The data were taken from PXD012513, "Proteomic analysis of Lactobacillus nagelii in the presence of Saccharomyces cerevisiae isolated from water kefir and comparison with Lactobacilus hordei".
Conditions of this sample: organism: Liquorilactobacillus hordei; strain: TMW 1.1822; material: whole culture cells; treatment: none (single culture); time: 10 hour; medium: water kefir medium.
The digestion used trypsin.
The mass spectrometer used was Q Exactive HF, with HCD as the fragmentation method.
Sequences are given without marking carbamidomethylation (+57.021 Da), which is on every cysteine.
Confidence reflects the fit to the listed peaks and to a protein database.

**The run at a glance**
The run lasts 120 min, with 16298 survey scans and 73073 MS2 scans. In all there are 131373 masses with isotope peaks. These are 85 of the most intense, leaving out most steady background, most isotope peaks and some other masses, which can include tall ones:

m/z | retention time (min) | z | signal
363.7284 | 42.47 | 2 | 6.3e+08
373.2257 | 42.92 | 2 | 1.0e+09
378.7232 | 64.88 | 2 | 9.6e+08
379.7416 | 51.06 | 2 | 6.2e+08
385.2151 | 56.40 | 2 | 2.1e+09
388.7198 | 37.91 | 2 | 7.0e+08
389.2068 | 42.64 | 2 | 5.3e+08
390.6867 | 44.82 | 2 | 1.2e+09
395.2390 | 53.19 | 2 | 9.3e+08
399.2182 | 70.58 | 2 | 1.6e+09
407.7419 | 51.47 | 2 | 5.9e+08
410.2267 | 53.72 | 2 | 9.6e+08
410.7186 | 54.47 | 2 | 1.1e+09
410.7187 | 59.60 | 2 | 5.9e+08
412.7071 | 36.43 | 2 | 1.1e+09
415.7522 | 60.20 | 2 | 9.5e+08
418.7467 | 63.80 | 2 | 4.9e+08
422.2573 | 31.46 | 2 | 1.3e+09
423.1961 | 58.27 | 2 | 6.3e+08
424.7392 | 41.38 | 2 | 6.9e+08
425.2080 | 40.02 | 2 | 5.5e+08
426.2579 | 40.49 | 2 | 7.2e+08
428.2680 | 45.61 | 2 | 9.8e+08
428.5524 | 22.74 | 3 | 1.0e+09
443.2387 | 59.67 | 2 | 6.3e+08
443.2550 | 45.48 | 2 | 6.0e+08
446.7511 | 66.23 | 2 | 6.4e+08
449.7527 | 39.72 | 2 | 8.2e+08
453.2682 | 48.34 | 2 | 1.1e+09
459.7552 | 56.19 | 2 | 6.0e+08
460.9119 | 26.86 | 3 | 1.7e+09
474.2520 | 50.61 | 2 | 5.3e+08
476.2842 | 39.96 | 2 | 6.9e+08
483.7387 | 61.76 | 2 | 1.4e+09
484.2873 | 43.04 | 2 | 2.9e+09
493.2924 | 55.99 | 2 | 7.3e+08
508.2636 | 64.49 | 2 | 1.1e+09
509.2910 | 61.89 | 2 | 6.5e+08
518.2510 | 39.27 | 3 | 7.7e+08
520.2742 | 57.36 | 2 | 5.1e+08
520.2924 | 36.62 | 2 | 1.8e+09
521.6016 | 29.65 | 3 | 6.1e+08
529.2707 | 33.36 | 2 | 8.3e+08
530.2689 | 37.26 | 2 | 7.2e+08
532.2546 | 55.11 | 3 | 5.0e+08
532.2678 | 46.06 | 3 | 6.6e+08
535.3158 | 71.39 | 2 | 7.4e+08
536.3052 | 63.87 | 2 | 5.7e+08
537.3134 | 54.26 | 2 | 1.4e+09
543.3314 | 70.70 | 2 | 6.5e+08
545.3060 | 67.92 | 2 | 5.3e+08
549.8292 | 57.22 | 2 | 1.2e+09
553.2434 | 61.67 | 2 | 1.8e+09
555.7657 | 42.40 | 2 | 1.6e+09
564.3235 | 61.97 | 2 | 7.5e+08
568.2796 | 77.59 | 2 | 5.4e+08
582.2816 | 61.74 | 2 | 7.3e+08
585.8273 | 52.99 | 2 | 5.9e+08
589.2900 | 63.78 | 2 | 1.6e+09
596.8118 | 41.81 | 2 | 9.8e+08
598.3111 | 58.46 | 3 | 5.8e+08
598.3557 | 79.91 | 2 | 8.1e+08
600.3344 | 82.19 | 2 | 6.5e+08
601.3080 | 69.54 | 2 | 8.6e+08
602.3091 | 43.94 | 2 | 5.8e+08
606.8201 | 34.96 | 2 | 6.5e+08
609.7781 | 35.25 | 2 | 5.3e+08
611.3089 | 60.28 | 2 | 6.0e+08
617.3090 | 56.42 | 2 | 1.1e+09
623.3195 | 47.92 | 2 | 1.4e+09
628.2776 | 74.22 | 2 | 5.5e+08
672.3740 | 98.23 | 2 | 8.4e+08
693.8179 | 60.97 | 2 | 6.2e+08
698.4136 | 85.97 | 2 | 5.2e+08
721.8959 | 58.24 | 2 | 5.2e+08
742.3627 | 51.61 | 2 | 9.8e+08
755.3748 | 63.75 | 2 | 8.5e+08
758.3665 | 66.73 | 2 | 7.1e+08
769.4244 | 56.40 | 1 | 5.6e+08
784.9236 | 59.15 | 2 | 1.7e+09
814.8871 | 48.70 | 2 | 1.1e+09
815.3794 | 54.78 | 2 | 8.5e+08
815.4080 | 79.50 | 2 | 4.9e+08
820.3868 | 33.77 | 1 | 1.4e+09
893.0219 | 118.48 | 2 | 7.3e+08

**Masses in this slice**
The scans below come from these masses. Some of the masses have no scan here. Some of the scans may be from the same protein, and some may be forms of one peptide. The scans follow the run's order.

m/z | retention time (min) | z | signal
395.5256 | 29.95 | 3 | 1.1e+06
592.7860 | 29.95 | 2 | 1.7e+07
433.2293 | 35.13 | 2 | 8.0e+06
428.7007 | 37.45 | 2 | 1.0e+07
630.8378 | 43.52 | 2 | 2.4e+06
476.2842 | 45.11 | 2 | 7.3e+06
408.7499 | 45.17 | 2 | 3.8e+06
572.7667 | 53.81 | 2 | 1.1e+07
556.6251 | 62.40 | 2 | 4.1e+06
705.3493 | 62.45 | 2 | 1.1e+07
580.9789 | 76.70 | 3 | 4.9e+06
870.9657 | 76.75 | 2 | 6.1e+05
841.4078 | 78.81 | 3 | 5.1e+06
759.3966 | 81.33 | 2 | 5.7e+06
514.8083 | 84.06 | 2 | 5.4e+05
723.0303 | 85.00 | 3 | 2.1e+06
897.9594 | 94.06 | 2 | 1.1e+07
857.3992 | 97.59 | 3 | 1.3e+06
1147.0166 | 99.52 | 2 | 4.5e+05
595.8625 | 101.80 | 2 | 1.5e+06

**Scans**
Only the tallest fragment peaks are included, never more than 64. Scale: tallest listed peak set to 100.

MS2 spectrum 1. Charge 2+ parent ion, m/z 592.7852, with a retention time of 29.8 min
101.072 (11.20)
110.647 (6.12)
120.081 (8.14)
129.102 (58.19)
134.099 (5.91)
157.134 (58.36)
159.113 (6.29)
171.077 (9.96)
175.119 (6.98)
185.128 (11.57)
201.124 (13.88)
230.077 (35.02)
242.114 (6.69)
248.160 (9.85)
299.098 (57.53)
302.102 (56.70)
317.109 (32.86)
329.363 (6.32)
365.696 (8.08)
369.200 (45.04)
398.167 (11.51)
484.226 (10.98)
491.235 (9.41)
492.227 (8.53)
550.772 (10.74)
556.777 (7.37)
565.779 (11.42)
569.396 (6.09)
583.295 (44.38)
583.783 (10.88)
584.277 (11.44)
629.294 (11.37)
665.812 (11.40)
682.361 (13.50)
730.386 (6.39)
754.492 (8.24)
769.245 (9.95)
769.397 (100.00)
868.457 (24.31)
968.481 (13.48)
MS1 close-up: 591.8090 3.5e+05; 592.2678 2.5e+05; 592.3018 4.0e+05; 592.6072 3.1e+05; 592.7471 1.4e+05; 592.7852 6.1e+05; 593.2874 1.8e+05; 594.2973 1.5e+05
Leading candidate: DNSVSVVDHGR - 99%
From: DNA topoisomerase 4 subunit B (parE, A0A3Q8CLY7, Liquorilactobacillus hordei)
Annotated peaks:
mz,ion
175.12,y1
230.08,b2
299.10,b3-H2O
317.11,b3
369.20,y3
398.17,b4-H2O
484.23,y4
583.30,y5
583.78,precursor-H2O^2+
584.28,precursor-NH3^2+
682.36,y6
769.40,y7
868.46,y8

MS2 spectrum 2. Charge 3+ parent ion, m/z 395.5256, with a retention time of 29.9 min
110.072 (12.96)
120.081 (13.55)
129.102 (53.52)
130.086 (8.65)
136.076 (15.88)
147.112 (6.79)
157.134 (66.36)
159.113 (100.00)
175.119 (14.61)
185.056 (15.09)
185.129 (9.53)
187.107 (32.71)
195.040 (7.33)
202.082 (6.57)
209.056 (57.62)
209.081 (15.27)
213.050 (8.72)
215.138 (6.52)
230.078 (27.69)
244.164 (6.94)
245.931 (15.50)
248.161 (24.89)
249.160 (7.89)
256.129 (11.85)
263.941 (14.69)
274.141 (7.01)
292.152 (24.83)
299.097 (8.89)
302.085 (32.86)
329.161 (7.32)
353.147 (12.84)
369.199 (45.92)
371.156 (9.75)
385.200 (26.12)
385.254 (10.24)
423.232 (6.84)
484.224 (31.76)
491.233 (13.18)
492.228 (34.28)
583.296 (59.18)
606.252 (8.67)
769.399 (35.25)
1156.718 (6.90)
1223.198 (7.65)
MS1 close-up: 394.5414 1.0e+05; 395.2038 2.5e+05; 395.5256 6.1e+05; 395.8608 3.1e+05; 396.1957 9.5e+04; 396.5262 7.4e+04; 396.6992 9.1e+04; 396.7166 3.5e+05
The same neutral mass as scan 1, at another charge and at about the same time. Shared peaks include scan 1's b2, y1, y3, y4, y5 and y7.
Leading candidate: DNSVSVVDHGR - 99%
From: DNA topoisomerase 4 subunit B (parE, A0A3Q8CLY7, Liquorilactobacillus hordei)
Annotated peaks:
mz,ion
110.07,H immonium
175.12,y1
202.08,a2
213.05,b2-NH3
230.08,b2
256.13,internal SVS-H2O
274.14,internal SVS
292.15,y5^2+
299.10,b3-H2O
369.20,y3
385.20,y7^2+
484.22,y4
583.30,y5
769.40,y7

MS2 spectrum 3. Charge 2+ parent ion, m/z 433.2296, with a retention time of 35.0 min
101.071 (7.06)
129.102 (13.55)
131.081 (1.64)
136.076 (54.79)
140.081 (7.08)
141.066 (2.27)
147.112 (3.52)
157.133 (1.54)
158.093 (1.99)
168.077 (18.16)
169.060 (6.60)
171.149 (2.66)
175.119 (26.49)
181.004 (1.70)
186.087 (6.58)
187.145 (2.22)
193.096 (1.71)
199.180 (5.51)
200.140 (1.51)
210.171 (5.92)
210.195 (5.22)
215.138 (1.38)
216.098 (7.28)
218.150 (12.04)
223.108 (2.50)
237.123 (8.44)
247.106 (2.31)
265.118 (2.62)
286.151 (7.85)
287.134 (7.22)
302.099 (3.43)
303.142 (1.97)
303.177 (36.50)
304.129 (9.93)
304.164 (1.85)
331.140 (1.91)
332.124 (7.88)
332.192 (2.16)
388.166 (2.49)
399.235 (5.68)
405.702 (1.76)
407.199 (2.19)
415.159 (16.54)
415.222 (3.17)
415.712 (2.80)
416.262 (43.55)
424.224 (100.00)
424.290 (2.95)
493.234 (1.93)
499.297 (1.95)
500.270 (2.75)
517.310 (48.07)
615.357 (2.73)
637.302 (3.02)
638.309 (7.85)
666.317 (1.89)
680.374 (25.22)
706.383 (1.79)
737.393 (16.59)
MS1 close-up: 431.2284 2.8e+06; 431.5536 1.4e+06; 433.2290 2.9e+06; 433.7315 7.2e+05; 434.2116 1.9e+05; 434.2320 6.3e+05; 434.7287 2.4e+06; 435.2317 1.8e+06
Leading candidate: QGYTLQR - 99%
From: DNA topoisomerase 4 subunit B (parE, A0A3Q8CLY7, Liquorilactobacillus hordei)
Annotated peaks:
mz,ion
101.07,a1
136.08,Y immonium
158.09,a2
168.08,b2-H2O
169.06,b2-NH3
175.12,y1
186.09,b2
187.15,internal TL-CO
215.14,internal TL
237.12,internal YT-CO
247.11,internal YT-H2O
265.12,internal YT
286.15,y2-NH3
303.18,y2
331.14,b3-H2O
332.12,b3-NH3
399.24,y3-NH3
416.26,y3
424.22,precursor-H2O^2+
499.30,y4-H2O
517.31,y4
680.37,y5
737.39,y6

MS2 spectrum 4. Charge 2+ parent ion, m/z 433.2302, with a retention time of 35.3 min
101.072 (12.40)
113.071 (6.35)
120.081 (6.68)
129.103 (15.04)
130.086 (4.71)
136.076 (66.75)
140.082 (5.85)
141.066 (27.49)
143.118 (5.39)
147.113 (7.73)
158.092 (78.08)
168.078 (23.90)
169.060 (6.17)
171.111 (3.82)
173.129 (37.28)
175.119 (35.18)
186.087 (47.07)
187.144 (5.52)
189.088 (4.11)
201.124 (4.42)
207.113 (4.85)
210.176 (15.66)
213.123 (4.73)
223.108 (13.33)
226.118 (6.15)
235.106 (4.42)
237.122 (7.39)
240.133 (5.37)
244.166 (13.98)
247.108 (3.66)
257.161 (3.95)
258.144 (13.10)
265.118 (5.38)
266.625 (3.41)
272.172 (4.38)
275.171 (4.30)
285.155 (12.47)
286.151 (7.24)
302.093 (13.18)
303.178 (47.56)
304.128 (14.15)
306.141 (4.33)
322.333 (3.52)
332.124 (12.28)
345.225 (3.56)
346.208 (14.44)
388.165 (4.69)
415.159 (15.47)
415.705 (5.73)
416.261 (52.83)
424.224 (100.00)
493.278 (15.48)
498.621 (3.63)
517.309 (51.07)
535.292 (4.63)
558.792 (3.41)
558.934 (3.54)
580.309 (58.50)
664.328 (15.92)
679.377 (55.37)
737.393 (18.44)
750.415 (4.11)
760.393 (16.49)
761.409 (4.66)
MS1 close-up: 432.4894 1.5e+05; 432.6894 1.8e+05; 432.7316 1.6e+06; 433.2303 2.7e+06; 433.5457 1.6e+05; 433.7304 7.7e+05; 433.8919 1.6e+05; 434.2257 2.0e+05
Same precursor as scan 3 and at about the same time. The peaks in common include that scan's b2, y1, y2, y3, y4 and y6.
Leading candidate: QGYTLQR - 98%
From: DNA topoisomerase 4 subunit B (parE, A0A3Q8CLY7, Liquorilactobacillus hordei)
Annotated peaks:
mz,ion
101.07,a1
136.08,Y immonium
158.09,a2
168.08,b2-H2O
169.06,b2-NH3
175.12,y1
186.09,b2
237.12,internal YT-CO
247.11,internal YT-H2O
265.12,internal YT
286.15,y2-NH3
303.18,y2
332.12,b3-NH3
416.26,y3
424.22,precursor-H2O^2+
517.31,y4
737.39,y6
Further peaks fit a co-eluting peptide: NAVSFAQK (2+), giving y1 147.11, y2 275.17, b3 285.16, y3 346.21, y4 493.28, y5 580.31, y6 679.38, y7 750.42

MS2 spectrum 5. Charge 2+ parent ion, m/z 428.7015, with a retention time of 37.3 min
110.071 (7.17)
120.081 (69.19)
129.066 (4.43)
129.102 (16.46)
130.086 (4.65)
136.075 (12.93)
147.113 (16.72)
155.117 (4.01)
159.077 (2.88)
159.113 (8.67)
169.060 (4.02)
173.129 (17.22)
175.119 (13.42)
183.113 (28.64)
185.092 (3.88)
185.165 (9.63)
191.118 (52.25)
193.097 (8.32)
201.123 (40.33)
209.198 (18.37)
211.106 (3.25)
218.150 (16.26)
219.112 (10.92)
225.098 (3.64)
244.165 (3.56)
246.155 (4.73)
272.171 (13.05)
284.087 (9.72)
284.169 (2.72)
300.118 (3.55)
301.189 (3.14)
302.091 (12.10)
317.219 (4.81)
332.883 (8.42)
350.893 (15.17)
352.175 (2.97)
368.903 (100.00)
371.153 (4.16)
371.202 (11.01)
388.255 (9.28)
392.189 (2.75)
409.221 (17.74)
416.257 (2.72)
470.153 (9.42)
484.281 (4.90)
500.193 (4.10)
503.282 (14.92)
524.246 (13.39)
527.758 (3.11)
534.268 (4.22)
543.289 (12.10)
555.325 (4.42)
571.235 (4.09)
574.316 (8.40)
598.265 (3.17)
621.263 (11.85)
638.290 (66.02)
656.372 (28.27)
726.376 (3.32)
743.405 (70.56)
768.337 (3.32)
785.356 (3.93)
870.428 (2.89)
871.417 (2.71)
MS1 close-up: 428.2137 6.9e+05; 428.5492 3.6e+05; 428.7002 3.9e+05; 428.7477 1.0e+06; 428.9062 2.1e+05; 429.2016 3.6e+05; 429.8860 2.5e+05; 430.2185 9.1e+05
Leading candidate: AFNDYAR - 99%
From: DNA topoisomerase 4 subunit B (parE, A0A3Q8CLY7, Liquorilactobacillus hordei)
Annotated peaks:
mz,ion
120.08,F immonium
136.08,Y immonium
175.12,y1
191.12,a2
219.11,b2
246.16,y2
392.19,y3-NH3
409.22,y3
524.25,y4
621.26,y5-NH3
638.29,y5
768.34,y6-NH3
785.36,y6
Further peaks fit a co-eluting peptide: ISLNQGPK (2+), giving y1 147.11, b2 201.12, y2 244.17, y3 301.19, y5 543.29, y6 656.37, y7 743.41

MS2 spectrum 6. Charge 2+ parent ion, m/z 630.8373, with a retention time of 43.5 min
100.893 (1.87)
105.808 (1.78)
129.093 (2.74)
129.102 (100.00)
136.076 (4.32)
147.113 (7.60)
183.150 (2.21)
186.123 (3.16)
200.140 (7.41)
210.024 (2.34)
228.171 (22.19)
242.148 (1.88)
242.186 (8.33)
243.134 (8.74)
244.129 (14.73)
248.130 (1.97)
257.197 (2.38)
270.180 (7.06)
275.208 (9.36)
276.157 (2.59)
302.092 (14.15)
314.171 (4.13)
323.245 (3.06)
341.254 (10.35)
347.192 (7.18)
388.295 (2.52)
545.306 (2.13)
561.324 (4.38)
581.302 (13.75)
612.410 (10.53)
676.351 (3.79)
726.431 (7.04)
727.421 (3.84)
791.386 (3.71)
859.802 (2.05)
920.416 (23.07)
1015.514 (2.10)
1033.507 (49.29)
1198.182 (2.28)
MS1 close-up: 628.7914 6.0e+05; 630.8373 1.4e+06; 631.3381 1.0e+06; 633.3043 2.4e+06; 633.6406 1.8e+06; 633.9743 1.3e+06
Leading candidate: VKIEDDTLAEK - 99%
From: DNA topoisomerase 4 subunit B (parE, A0A3Q8CLY7, Liquorilactobacillus hordei)
Annotated peaks:
mz,ion
129.10,y1-H2O
147.11,y1
228.17,b2
242.19,internal KI
243.13,internal IE
276.16,y2
314.17,internal LAE
323.25,b3-H2O
341.25,b3
347.19,y3
561.32,y5
581.30,y10^2+
676.35,y6
920.42,y8
1033.51,y9

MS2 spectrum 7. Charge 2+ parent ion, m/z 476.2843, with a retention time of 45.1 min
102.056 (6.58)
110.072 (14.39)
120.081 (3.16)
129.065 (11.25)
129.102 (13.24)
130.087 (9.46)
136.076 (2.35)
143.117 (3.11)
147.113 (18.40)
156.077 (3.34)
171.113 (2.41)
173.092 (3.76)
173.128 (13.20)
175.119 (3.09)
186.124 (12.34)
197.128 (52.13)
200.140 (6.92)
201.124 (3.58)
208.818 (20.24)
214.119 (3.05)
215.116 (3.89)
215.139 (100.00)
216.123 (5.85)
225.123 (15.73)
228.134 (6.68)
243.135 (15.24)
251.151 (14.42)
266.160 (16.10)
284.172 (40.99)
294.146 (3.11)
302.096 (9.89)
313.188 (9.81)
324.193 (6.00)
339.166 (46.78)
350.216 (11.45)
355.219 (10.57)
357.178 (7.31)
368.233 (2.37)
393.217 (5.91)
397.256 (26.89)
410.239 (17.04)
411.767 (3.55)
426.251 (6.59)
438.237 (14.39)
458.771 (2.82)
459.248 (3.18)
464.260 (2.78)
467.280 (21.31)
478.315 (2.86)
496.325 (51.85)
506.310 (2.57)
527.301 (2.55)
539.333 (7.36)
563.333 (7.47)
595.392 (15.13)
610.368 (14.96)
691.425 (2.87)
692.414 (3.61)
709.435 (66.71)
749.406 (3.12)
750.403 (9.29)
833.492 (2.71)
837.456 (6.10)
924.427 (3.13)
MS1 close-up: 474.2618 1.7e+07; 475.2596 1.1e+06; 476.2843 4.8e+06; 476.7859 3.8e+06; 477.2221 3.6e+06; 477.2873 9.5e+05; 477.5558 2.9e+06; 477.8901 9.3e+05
Leading candidate: EINVVLHK - 99%
From: DNA topoisomerase 4 subunit B (parE, A0A3Q8CLY7, Liquorilactobacillus hordei)
Annotated peaks:
mz,ion
102.06,a1
110.07,H immonium
129.10,y1-H2O
130.09,y1-NH3
147.11,y1
186.12,internal NV-CO
200.14,internal IN-CO
214.12,internal NV
215.14,a2
225.12,b2-H2O
228.13,internal IN
243.14,b2
251.15,internal LH
266.16,y2-H2O
284.17,y2
313.19,internal NVV
339.17,b3-H2O
350.22,internal VLH
355.22,y6^2+
357.18,b3
397.26,y3
411.77,y7^2+
438.24,b4-H2O
467.28,precursor-H2O^2+
478.32,y4-H2O
496.33,y4
595.39,y5
692.41,y6-NH3
709.44,y6

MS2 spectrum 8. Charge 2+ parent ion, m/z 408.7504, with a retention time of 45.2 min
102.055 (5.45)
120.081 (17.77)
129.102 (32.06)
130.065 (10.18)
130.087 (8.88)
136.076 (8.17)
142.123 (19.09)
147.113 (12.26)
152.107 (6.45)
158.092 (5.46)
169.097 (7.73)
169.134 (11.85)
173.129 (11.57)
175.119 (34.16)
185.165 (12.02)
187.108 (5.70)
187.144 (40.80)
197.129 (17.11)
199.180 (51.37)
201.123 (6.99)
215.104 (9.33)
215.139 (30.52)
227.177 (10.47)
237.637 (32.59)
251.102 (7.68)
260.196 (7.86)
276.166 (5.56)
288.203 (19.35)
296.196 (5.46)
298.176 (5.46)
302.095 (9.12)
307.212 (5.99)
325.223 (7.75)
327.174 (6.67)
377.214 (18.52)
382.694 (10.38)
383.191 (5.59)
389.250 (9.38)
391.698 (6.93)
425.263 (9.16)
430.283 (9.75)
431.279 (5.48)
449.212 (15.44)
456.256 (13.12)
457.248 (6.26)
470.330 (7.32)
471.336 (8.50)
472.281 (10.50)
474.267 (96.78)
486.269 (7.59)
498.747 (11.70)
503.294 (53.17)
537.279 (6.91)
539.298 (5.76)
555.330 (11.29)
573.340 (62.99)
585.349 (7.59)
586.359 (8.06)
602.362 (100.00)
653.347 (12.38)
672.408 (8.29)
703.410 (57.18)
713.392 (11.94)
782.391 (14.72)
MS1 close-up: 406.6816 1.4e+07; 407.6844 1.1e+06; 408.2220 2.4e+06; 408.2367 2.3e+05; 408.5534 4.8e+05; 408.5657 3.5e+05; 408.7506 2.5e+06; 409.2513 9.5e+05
Leading candidate: LTVNTIR - 98%
From: DNA topoisomerase 4 subunit B (parE, A0A3Q8CLY7, Liquorilactobacillus hordei)
Annotated peaks:
mz,ion
158.09,y1-NH3
175.12,y1
187.14,a2
197.13,b2-H2O
215.14,b2
288.20,y2
296.20,b3-H2O
389.25,y3
486.27,y4-NH3
503.29,y4
602.36,y5
703.41,y6

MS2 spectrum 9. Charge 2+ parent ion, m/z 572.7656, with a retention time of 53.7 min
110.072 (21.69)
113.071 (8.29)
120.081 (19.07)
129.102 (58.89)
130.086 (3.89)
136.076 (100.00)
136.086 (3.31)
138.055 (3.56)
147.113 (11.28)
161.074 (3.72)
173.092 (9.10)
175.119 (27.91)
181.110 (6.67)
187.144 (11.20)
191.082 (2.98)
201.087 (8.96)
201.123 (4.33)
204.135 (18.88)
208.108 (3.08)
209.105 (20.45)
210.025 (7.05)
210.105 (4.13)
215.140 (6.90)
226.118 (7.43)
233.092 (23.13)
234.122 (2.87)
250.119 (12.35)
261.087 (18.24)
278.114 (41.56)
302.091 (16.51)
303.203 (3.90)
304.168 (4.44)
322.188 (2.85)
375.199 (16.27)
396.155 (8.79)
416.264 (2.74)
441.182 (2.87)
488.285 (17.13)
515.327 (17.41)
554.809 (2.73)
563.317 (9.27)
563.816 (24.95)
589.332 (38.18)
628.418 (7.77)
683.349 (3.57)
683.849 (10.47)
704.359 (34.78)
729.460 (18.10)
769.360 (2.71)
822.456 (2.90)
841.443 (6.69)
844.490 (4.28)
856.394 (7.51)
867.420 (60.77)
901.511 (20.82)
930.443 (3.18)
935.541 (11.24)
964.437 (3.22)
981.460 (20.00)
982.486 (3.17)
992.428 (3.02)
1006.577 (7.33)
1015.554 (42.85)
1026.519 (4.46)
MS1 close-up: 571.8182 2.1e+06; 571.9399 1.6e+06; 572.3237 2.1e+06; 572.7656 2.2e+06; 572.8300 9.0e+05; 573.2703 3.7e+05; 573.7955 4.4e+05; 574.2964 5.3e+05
Leading candidate: YNYDTLAER - 99%
From: DNA topoisomerase 4 subunit B (parE, A0A3Q8CLY7, Liquorilactobacillus hordei)
Annotated peaks:
mz,ion
136.08,Y immonium
173.09,internal AE-CO
175.12,y1
187.14,internal TL-CO
201.09,internal AE
215.14,internal TL
250.12,a2
261.09,b2-NH3
278.11,b2
375.20,y3
441.18,b3
488.29,y4
589.33,y5
704.36,y6
867.42,y7
964.44,y8-NH3
981.46,y8
Further peaks fit a co-eluting peptide: KNGDTLGGIIR (2+), giving y5 515.33, y6 628.42, y7 729.46, y8 844.49, y9 901.51, y10 1015.55

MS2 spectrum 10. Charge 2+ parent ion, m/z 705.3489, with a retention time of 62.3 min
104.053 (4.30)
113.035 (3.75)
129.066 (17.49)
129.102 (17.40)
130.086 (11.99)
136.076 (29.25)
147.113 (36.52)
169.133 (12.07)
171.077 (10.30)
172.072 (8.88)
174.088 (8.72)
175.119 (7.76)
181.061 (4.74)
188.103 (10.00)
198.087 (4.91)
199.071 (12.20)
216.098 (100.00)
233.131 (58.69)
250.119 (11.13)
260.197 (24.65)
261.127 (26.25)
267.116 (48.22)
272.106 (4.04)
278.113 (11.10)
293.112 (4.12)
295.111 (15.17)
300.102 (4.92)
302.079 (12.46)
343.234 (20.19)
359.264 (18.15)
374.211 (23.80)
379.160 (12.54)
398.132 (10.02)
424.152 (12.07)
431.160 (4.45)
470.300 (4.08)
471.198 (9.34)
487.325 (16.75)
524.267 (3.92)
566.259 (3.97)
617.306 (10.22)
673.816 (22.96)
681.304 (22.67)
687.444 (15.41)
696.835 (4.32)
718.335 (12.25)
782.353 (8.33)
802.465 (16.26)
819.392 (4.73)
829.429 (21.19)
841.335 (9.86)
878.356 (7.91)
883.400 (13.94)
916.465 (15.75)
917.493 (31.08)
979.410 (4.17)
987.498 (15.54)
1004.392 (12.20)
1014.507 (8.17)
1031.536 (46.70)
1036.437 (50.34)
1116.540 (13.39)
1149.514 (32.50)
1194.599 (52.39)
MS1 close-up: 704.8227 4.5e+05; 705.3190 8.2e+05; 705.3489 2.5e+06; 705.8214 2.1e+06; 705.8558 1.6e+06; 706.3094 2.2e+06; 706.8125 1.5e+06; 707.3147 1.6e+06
Leading candidate: TNYNDDSIQVLK - 99%
From: DNA topoisomerase 4 subunit B (parE, A0A3Q8CLY7, Liquorilactobacillus hordei)
Annotated peaks:
mz,ion
129.10,y1-H2O
130.09,y1-NH3
136.08,Y immonium
147.11,y1
188.10,a2
198.09,b2-H2O
199.07,b2-NH3
216.10,b2
250.12,internal NY-CO
260.20,y2
278.11,internal NY
359.26,y3
379.16,b3
470.30,y4-NH3
487.33,y4
687.44,y6
696.84,precursor-NH3^2+
802.47,y7
917.49,y8
1014.51,y9-NH3
1031.54,y9
1194.60,y10
Further peaks fit a co-eluting peptide: MYEASPEDEVLK (2+), giving b2 295.11, b3 424.15, y7 829.43, y8 916.47, y9 987.50, y10 1116.54

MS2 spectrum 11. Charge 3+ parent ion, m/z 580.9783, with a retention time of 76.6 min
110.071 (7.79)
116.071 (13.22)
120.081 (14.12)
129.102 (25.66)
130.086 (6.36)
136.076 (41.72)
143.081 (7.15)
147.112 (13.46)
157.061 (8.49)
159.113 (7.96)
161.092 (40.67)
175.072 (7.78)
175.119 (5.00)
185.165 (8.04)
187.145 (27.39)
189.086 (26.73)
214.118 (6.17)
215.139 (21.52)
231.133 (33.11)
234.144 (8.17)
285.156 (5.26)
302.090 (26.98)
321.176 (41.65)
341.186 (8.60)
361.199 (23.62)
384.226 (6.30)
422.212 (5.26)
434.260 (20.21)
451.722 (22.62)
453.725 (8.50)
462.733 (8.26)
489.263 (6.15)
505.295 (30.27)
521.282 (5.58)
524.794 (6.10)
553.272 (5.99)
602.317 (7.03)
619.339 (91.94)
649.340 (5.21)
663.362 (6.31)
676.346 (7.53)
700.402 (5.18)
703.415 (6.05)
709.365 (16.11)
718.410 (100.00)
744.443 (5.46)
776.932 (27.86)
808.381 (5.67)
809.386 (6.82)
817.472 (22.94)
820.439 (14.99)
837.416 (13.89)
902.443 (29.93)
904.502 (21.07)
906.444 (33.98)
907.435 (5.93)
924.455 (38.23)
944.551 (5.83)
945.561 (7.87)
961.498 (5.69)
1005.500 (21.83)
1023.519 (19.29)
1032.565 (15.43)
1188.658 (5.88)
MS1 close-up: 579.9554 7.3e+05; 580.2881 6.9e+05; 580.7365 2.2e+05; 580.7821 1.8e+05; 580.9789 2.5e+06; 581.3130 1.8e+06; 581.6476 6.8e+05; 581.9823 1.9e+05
Leading candidate: TSGGLHGVGASVVNALSSK - 99%
From: DNA topoisomerase 4 subunit B (parE, A0A3Q8CLY7, Liquorilactobacillus hordei)
Annotated peaks:
mz,ion
110.07,H immonium
129.10,y1-H2O
130.09,y1-NH3
147.11,y1
157.06,internal SS-H2O
161.09,y3^2+
175.07,internal SS
189.09,b2
214.12,internal VN
234.14,y2
285.16,internal VNA
321.18,y3
384.23,internal VVNA
434.26,y4
453.73,b11-H2O^2+
462.73,b11^2+
505.30,y5
553.27,b6
602.32,y6-NH3
619.34,y6
663.36,y14^2+
700.40,y7-H2O
709.37,b8
718.41,y7
776.93,y17^2+
817.47,y8
820.44,y18^2+
837.42,b10
904.50,y9
906.44,b11-H2O
924.46,b11
1005.50,b12-H2O
1023.52,b12
1032.57,y11
1188.66,y13

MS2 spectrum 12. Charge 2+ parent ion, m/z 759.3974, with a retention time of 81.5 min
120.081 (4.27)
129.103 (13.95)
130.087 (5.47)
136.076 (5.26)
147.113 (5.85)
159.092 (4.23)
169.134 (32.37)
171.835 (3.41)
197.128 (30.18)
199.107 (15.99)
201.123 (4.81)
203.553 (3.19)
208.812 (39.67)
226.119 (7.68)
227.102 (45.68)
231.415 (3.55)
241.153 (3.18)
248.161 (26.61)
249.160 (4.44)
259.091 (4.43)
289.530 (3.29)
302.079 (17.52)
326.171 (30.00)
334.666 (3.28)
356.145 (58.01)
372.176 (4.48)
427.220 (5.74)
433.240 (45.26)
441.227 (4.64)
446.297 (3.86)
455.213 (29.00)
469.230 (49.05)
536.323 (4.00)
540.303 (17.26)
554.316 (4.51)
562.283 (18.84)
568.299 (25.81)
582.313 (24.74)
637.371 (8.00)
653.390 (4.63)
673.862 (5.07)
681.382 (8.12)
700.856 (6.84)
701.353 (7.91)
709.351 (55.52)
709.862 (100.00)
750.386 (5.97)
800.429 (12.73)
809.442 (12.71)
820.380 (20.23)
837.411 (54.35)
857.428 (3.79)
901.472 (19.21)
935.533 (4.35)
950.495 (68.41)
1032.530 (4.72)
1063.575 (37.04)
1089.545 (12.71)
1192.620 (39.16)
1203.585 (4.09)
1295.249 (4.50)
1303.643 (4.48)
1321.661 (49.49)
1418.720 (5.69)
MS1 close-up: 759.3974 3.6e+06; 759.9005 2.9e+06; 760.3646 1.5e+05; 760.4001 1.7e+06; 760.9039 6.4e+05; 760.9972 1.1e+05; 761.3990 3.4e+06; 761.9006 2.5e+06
Leading candidate: VPEELLQFEGQTK - 99%
From: DNA topoisomerase 4 subunit B (parE, A0A3Q8CLY7, Liquorilactobacillus hordei)
Annotated peaks:
mz,ion
120.08,F immonium
129.10,y1-H2O
130.09,y1-NH3
147.11,y1
169.13,a2
197.13,b2
199.11,internal PE-CO
227.10,internal PE
248.16,y2
259.09,internal EE
326.17,b3
356.15,internal PEE
372.18,internal EEL
427.22,a4
433.24,y4
455.21,b4
469.23,internal PEEL
540.30,a5
562.28,y5
568.30,b5
582.31,internal PEELL
653.39,a6
681.38,b6
700.86,y12-H2O^2+
701.35,y12-NH3^2+
709.35,y6
709.86,y12^2+
750.39,precursor-H2O^2+
809.44,b7
820.38,y7-NH3
837.41,y7
950.50,y8
1063.58,y9
1192.62,y10
1303.64,y11-H2O
1321.66,y11
1418.72,y12
Further peaks fit a co-eluting peptide: ISNNGMTYTFTLR (2+), giving b2 201.12, y4 536.32, y5 637.37, y6 800.43, y9 1089.55, y10 1203.59

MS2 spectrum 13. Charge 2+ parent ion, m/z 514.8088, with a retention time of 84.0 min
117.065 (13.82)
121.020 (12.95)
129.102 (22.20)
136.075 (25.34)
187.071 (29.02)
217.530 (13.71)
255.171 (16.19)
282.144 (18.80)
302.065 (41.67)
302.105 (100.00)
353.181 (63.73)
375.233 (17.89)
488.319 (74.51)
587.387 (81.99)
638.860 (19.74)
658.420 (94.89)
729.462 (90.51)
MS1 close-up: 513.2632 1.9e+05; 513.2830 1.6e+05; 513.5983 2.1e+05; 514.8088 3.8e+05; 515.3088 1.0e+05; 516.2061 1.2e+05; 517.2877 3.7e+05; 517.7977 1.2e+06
Leading candidate: EGLAAVISIR - 99%
From: DNA topoisomerase 4 subunit B (parE, A0A3Q8CLY7, Liquorilactobacillus hordei)
Annotated peaks:
mz,ion
187.07,b2
282.14,b3-H2O
353.18,b4-H2O
375.23,y3
488.32,y4
587.39,y5
658.42,y6
729.46,y7

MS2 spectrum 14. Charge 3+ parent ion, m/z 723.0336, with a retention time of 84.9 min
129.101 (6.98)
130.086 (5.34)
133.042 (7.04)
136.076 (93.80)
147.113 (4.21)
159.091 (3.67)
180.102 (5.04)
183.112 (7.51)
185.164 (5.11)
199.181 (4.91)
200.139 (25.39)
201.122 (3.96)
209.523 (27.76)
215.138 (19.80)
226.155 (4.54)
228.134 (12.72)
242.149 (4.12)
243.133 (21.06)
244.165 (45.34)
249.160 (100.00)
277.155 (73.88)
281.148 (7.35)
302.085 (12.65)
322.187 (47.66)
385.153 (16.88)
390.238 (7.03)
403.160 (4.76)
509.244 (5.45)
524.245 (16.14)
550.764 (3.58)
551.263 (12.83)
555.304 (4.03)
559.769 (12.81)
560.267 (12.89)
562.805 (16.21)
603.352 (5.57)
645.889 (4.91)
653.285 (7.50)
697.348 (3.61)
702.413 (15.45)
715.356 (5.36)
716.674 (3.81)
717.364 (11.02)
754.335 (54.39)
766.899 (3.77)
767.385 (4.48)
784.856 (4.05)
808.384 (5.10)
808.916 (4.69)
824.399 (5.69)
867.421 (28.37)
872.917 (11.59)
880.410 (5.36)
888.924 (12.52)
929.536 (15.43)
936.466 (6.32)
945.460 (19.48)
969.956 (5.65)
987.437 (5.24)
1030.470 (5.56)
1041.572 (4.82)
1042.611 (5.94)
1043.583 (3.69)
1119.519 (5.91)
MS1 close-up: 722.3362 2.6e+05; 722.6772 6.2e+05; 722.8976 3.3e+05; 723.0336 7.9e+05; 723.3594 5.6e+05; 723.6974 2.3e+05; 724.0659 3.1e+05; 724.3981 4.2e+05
Leading candidate: no confident match

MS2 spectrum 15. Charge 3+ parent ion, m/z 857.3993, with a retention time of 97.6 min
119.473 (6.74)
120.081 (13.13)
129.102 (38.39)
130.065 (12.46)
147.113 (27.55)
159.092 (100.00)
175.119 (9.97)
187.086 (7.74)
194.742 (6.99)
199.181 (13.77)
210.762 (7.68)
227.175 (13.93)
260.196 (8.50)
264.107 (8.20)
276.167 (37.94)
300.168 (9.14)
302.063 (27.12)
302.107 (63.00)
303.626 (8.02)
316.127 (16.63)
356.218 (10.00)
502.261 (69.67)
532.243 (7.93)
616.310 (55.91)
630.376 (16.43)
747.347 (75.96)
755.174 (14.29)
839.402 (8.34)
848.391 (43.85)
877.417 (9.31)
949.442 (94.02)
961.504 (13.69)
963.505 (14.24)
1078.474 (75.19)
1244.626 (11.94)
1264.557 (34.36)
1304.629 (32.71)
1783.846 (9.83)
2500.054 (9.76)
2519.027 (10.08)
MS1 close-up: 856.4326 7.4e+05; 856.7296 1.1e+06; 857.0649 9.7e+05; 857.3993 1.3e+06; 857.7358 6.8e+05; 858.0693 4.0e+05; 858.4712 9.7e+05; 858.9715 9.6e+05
Leading candidate: FKGLGEMNADQLWETTMNPETR as its M+2 isotope - 98%
From: DNA topoisomerase 4 subunit B (parE, A0A3Q8CLY7, Liquorilactobacillus hordei)
Annotated peaks:
mz,ion
120.08,F immonium
159.09,W immonium
175.12,y1
276.17,b2
300.17,internal LW
316.13,internal WE
502.26,y4
532.24,b10^2+
616.31,y5
747.35,y6
848.39,y7
877.42,b8
949.44,y8
1078.47,y9
1264.56,y10
1304.63,b12

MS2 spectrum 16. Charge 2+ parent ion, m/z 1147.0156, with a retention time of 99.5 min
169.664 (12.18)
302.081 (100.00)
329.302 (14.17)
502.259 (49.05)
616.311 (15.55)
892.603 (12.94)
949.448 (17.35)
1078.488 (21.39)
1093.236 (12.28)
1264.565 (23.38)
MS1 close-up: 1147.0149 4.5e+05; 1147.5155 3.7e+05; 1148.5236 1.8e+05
Leading candidate: GLGEMNADQLWETTMNPETR - 90%
From: DNA topoisomerase 4 subunit B (parE, A0A3Q8CLY7, Liquorilactobacillus hordei)
Annotated peaks:
mz,ion
502.26,y4
616.31,y5
949.45,y8
1078.49,y9
1264.57,y10

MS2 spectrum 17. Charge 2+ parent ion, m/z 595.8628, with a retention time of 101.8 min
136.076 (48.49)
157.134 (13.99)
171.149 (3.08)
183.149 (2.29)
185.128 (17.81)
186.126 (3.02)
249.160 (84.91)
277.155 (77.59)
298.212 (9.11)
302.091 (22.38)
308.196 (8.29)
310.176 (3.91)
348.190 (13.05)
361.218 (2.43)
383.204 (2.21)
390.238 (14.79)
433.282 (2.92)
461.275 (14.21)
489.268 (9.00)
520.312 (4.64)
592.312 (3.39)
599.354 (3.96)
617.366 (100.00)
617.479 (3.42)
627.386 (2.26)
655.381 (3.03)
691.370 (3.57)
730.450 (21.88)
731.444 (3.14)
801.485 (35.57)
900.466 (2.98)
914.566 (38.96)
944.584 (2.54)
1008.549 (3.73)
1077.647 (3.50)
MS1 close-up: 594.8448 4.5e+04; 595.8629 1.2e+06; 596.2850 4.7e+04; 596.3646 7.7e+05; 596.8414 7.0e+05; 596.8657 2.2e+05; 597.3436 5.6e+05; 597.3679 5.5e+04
Leading candidate: IYIALPPLYK - 99%
From: DNA topoisomerase 4 subunit B (parE, A0A3Q8CLY7, Liquorilactobacillus hordei)
Annotated peaks:
mz,ion
136.08,Y immonium
157.13,internal IA-CO
185.13,internal IA
249.16,a2
277.16,b2
298.21,internal IAL
308.20,internal LPP
310.18,y2
348.19,internal YIA
390.24,b3
433.28,a4
461.28,b4
520.31,y4
617.37,y5
730.45,y6
801.49,y7
914.57,y8

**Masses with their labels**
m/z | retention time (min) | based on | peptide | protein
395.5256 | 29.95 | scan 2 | DNSVSVVDHGR | parE
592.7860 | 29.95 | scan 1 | DNSVSVVDHGR | parE
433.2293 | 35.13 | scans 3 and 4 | QGYTLQR | parE
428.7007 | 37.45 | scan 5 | AFNDYAR | parE
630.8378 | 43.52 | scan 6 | VKIEDDTLAEK | parE
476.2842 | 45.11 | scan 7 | EINVVLHK | parE
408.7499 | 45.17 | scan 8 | LTVNTIR | parE
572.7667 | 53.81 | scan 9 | YNYDTLAER | parE
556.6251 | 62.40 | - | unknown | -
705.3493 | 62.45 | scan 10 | TNYNDDSIQVLK | parE
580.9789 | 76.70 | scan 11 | TSGGLHGVGASVVNALSSK | parE
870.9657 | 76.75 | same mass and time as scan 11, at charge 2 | TSGGLHGVGASVVNALSSK | parE
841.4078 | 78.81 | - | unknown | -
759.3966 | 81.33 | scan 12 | VPEELLQFEGQTK | parE
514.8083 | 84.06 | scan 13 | EGLAAVISIR | parE
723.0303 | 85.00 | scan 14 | unknown | -
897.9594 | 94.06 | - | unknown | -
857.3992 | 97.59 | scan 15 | FKGLGEMNADQLWETTMNPETR as its M+2 isotope | parE
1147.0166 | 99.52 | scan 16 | GLGEMNADQLWETTMNPETR | parE
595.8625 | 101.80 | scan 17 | IYIALPPLYK | parE

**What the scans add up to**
- Scans 1, 2, 3, 4, 5, 6, 7, 8, 9, 10, 11, 12, 13, 15, 16 and 17: 14 peptides of DNA topoisomerase 4 subunit B (parE, A0A3Q8CLY7, Liquorilactobacillus hordei). These scans cover residues 4-15, 58-76, 110-135, 182-190, 291-297, 316-338, 528-537, 566-594 and 599-609 of its 661 residues.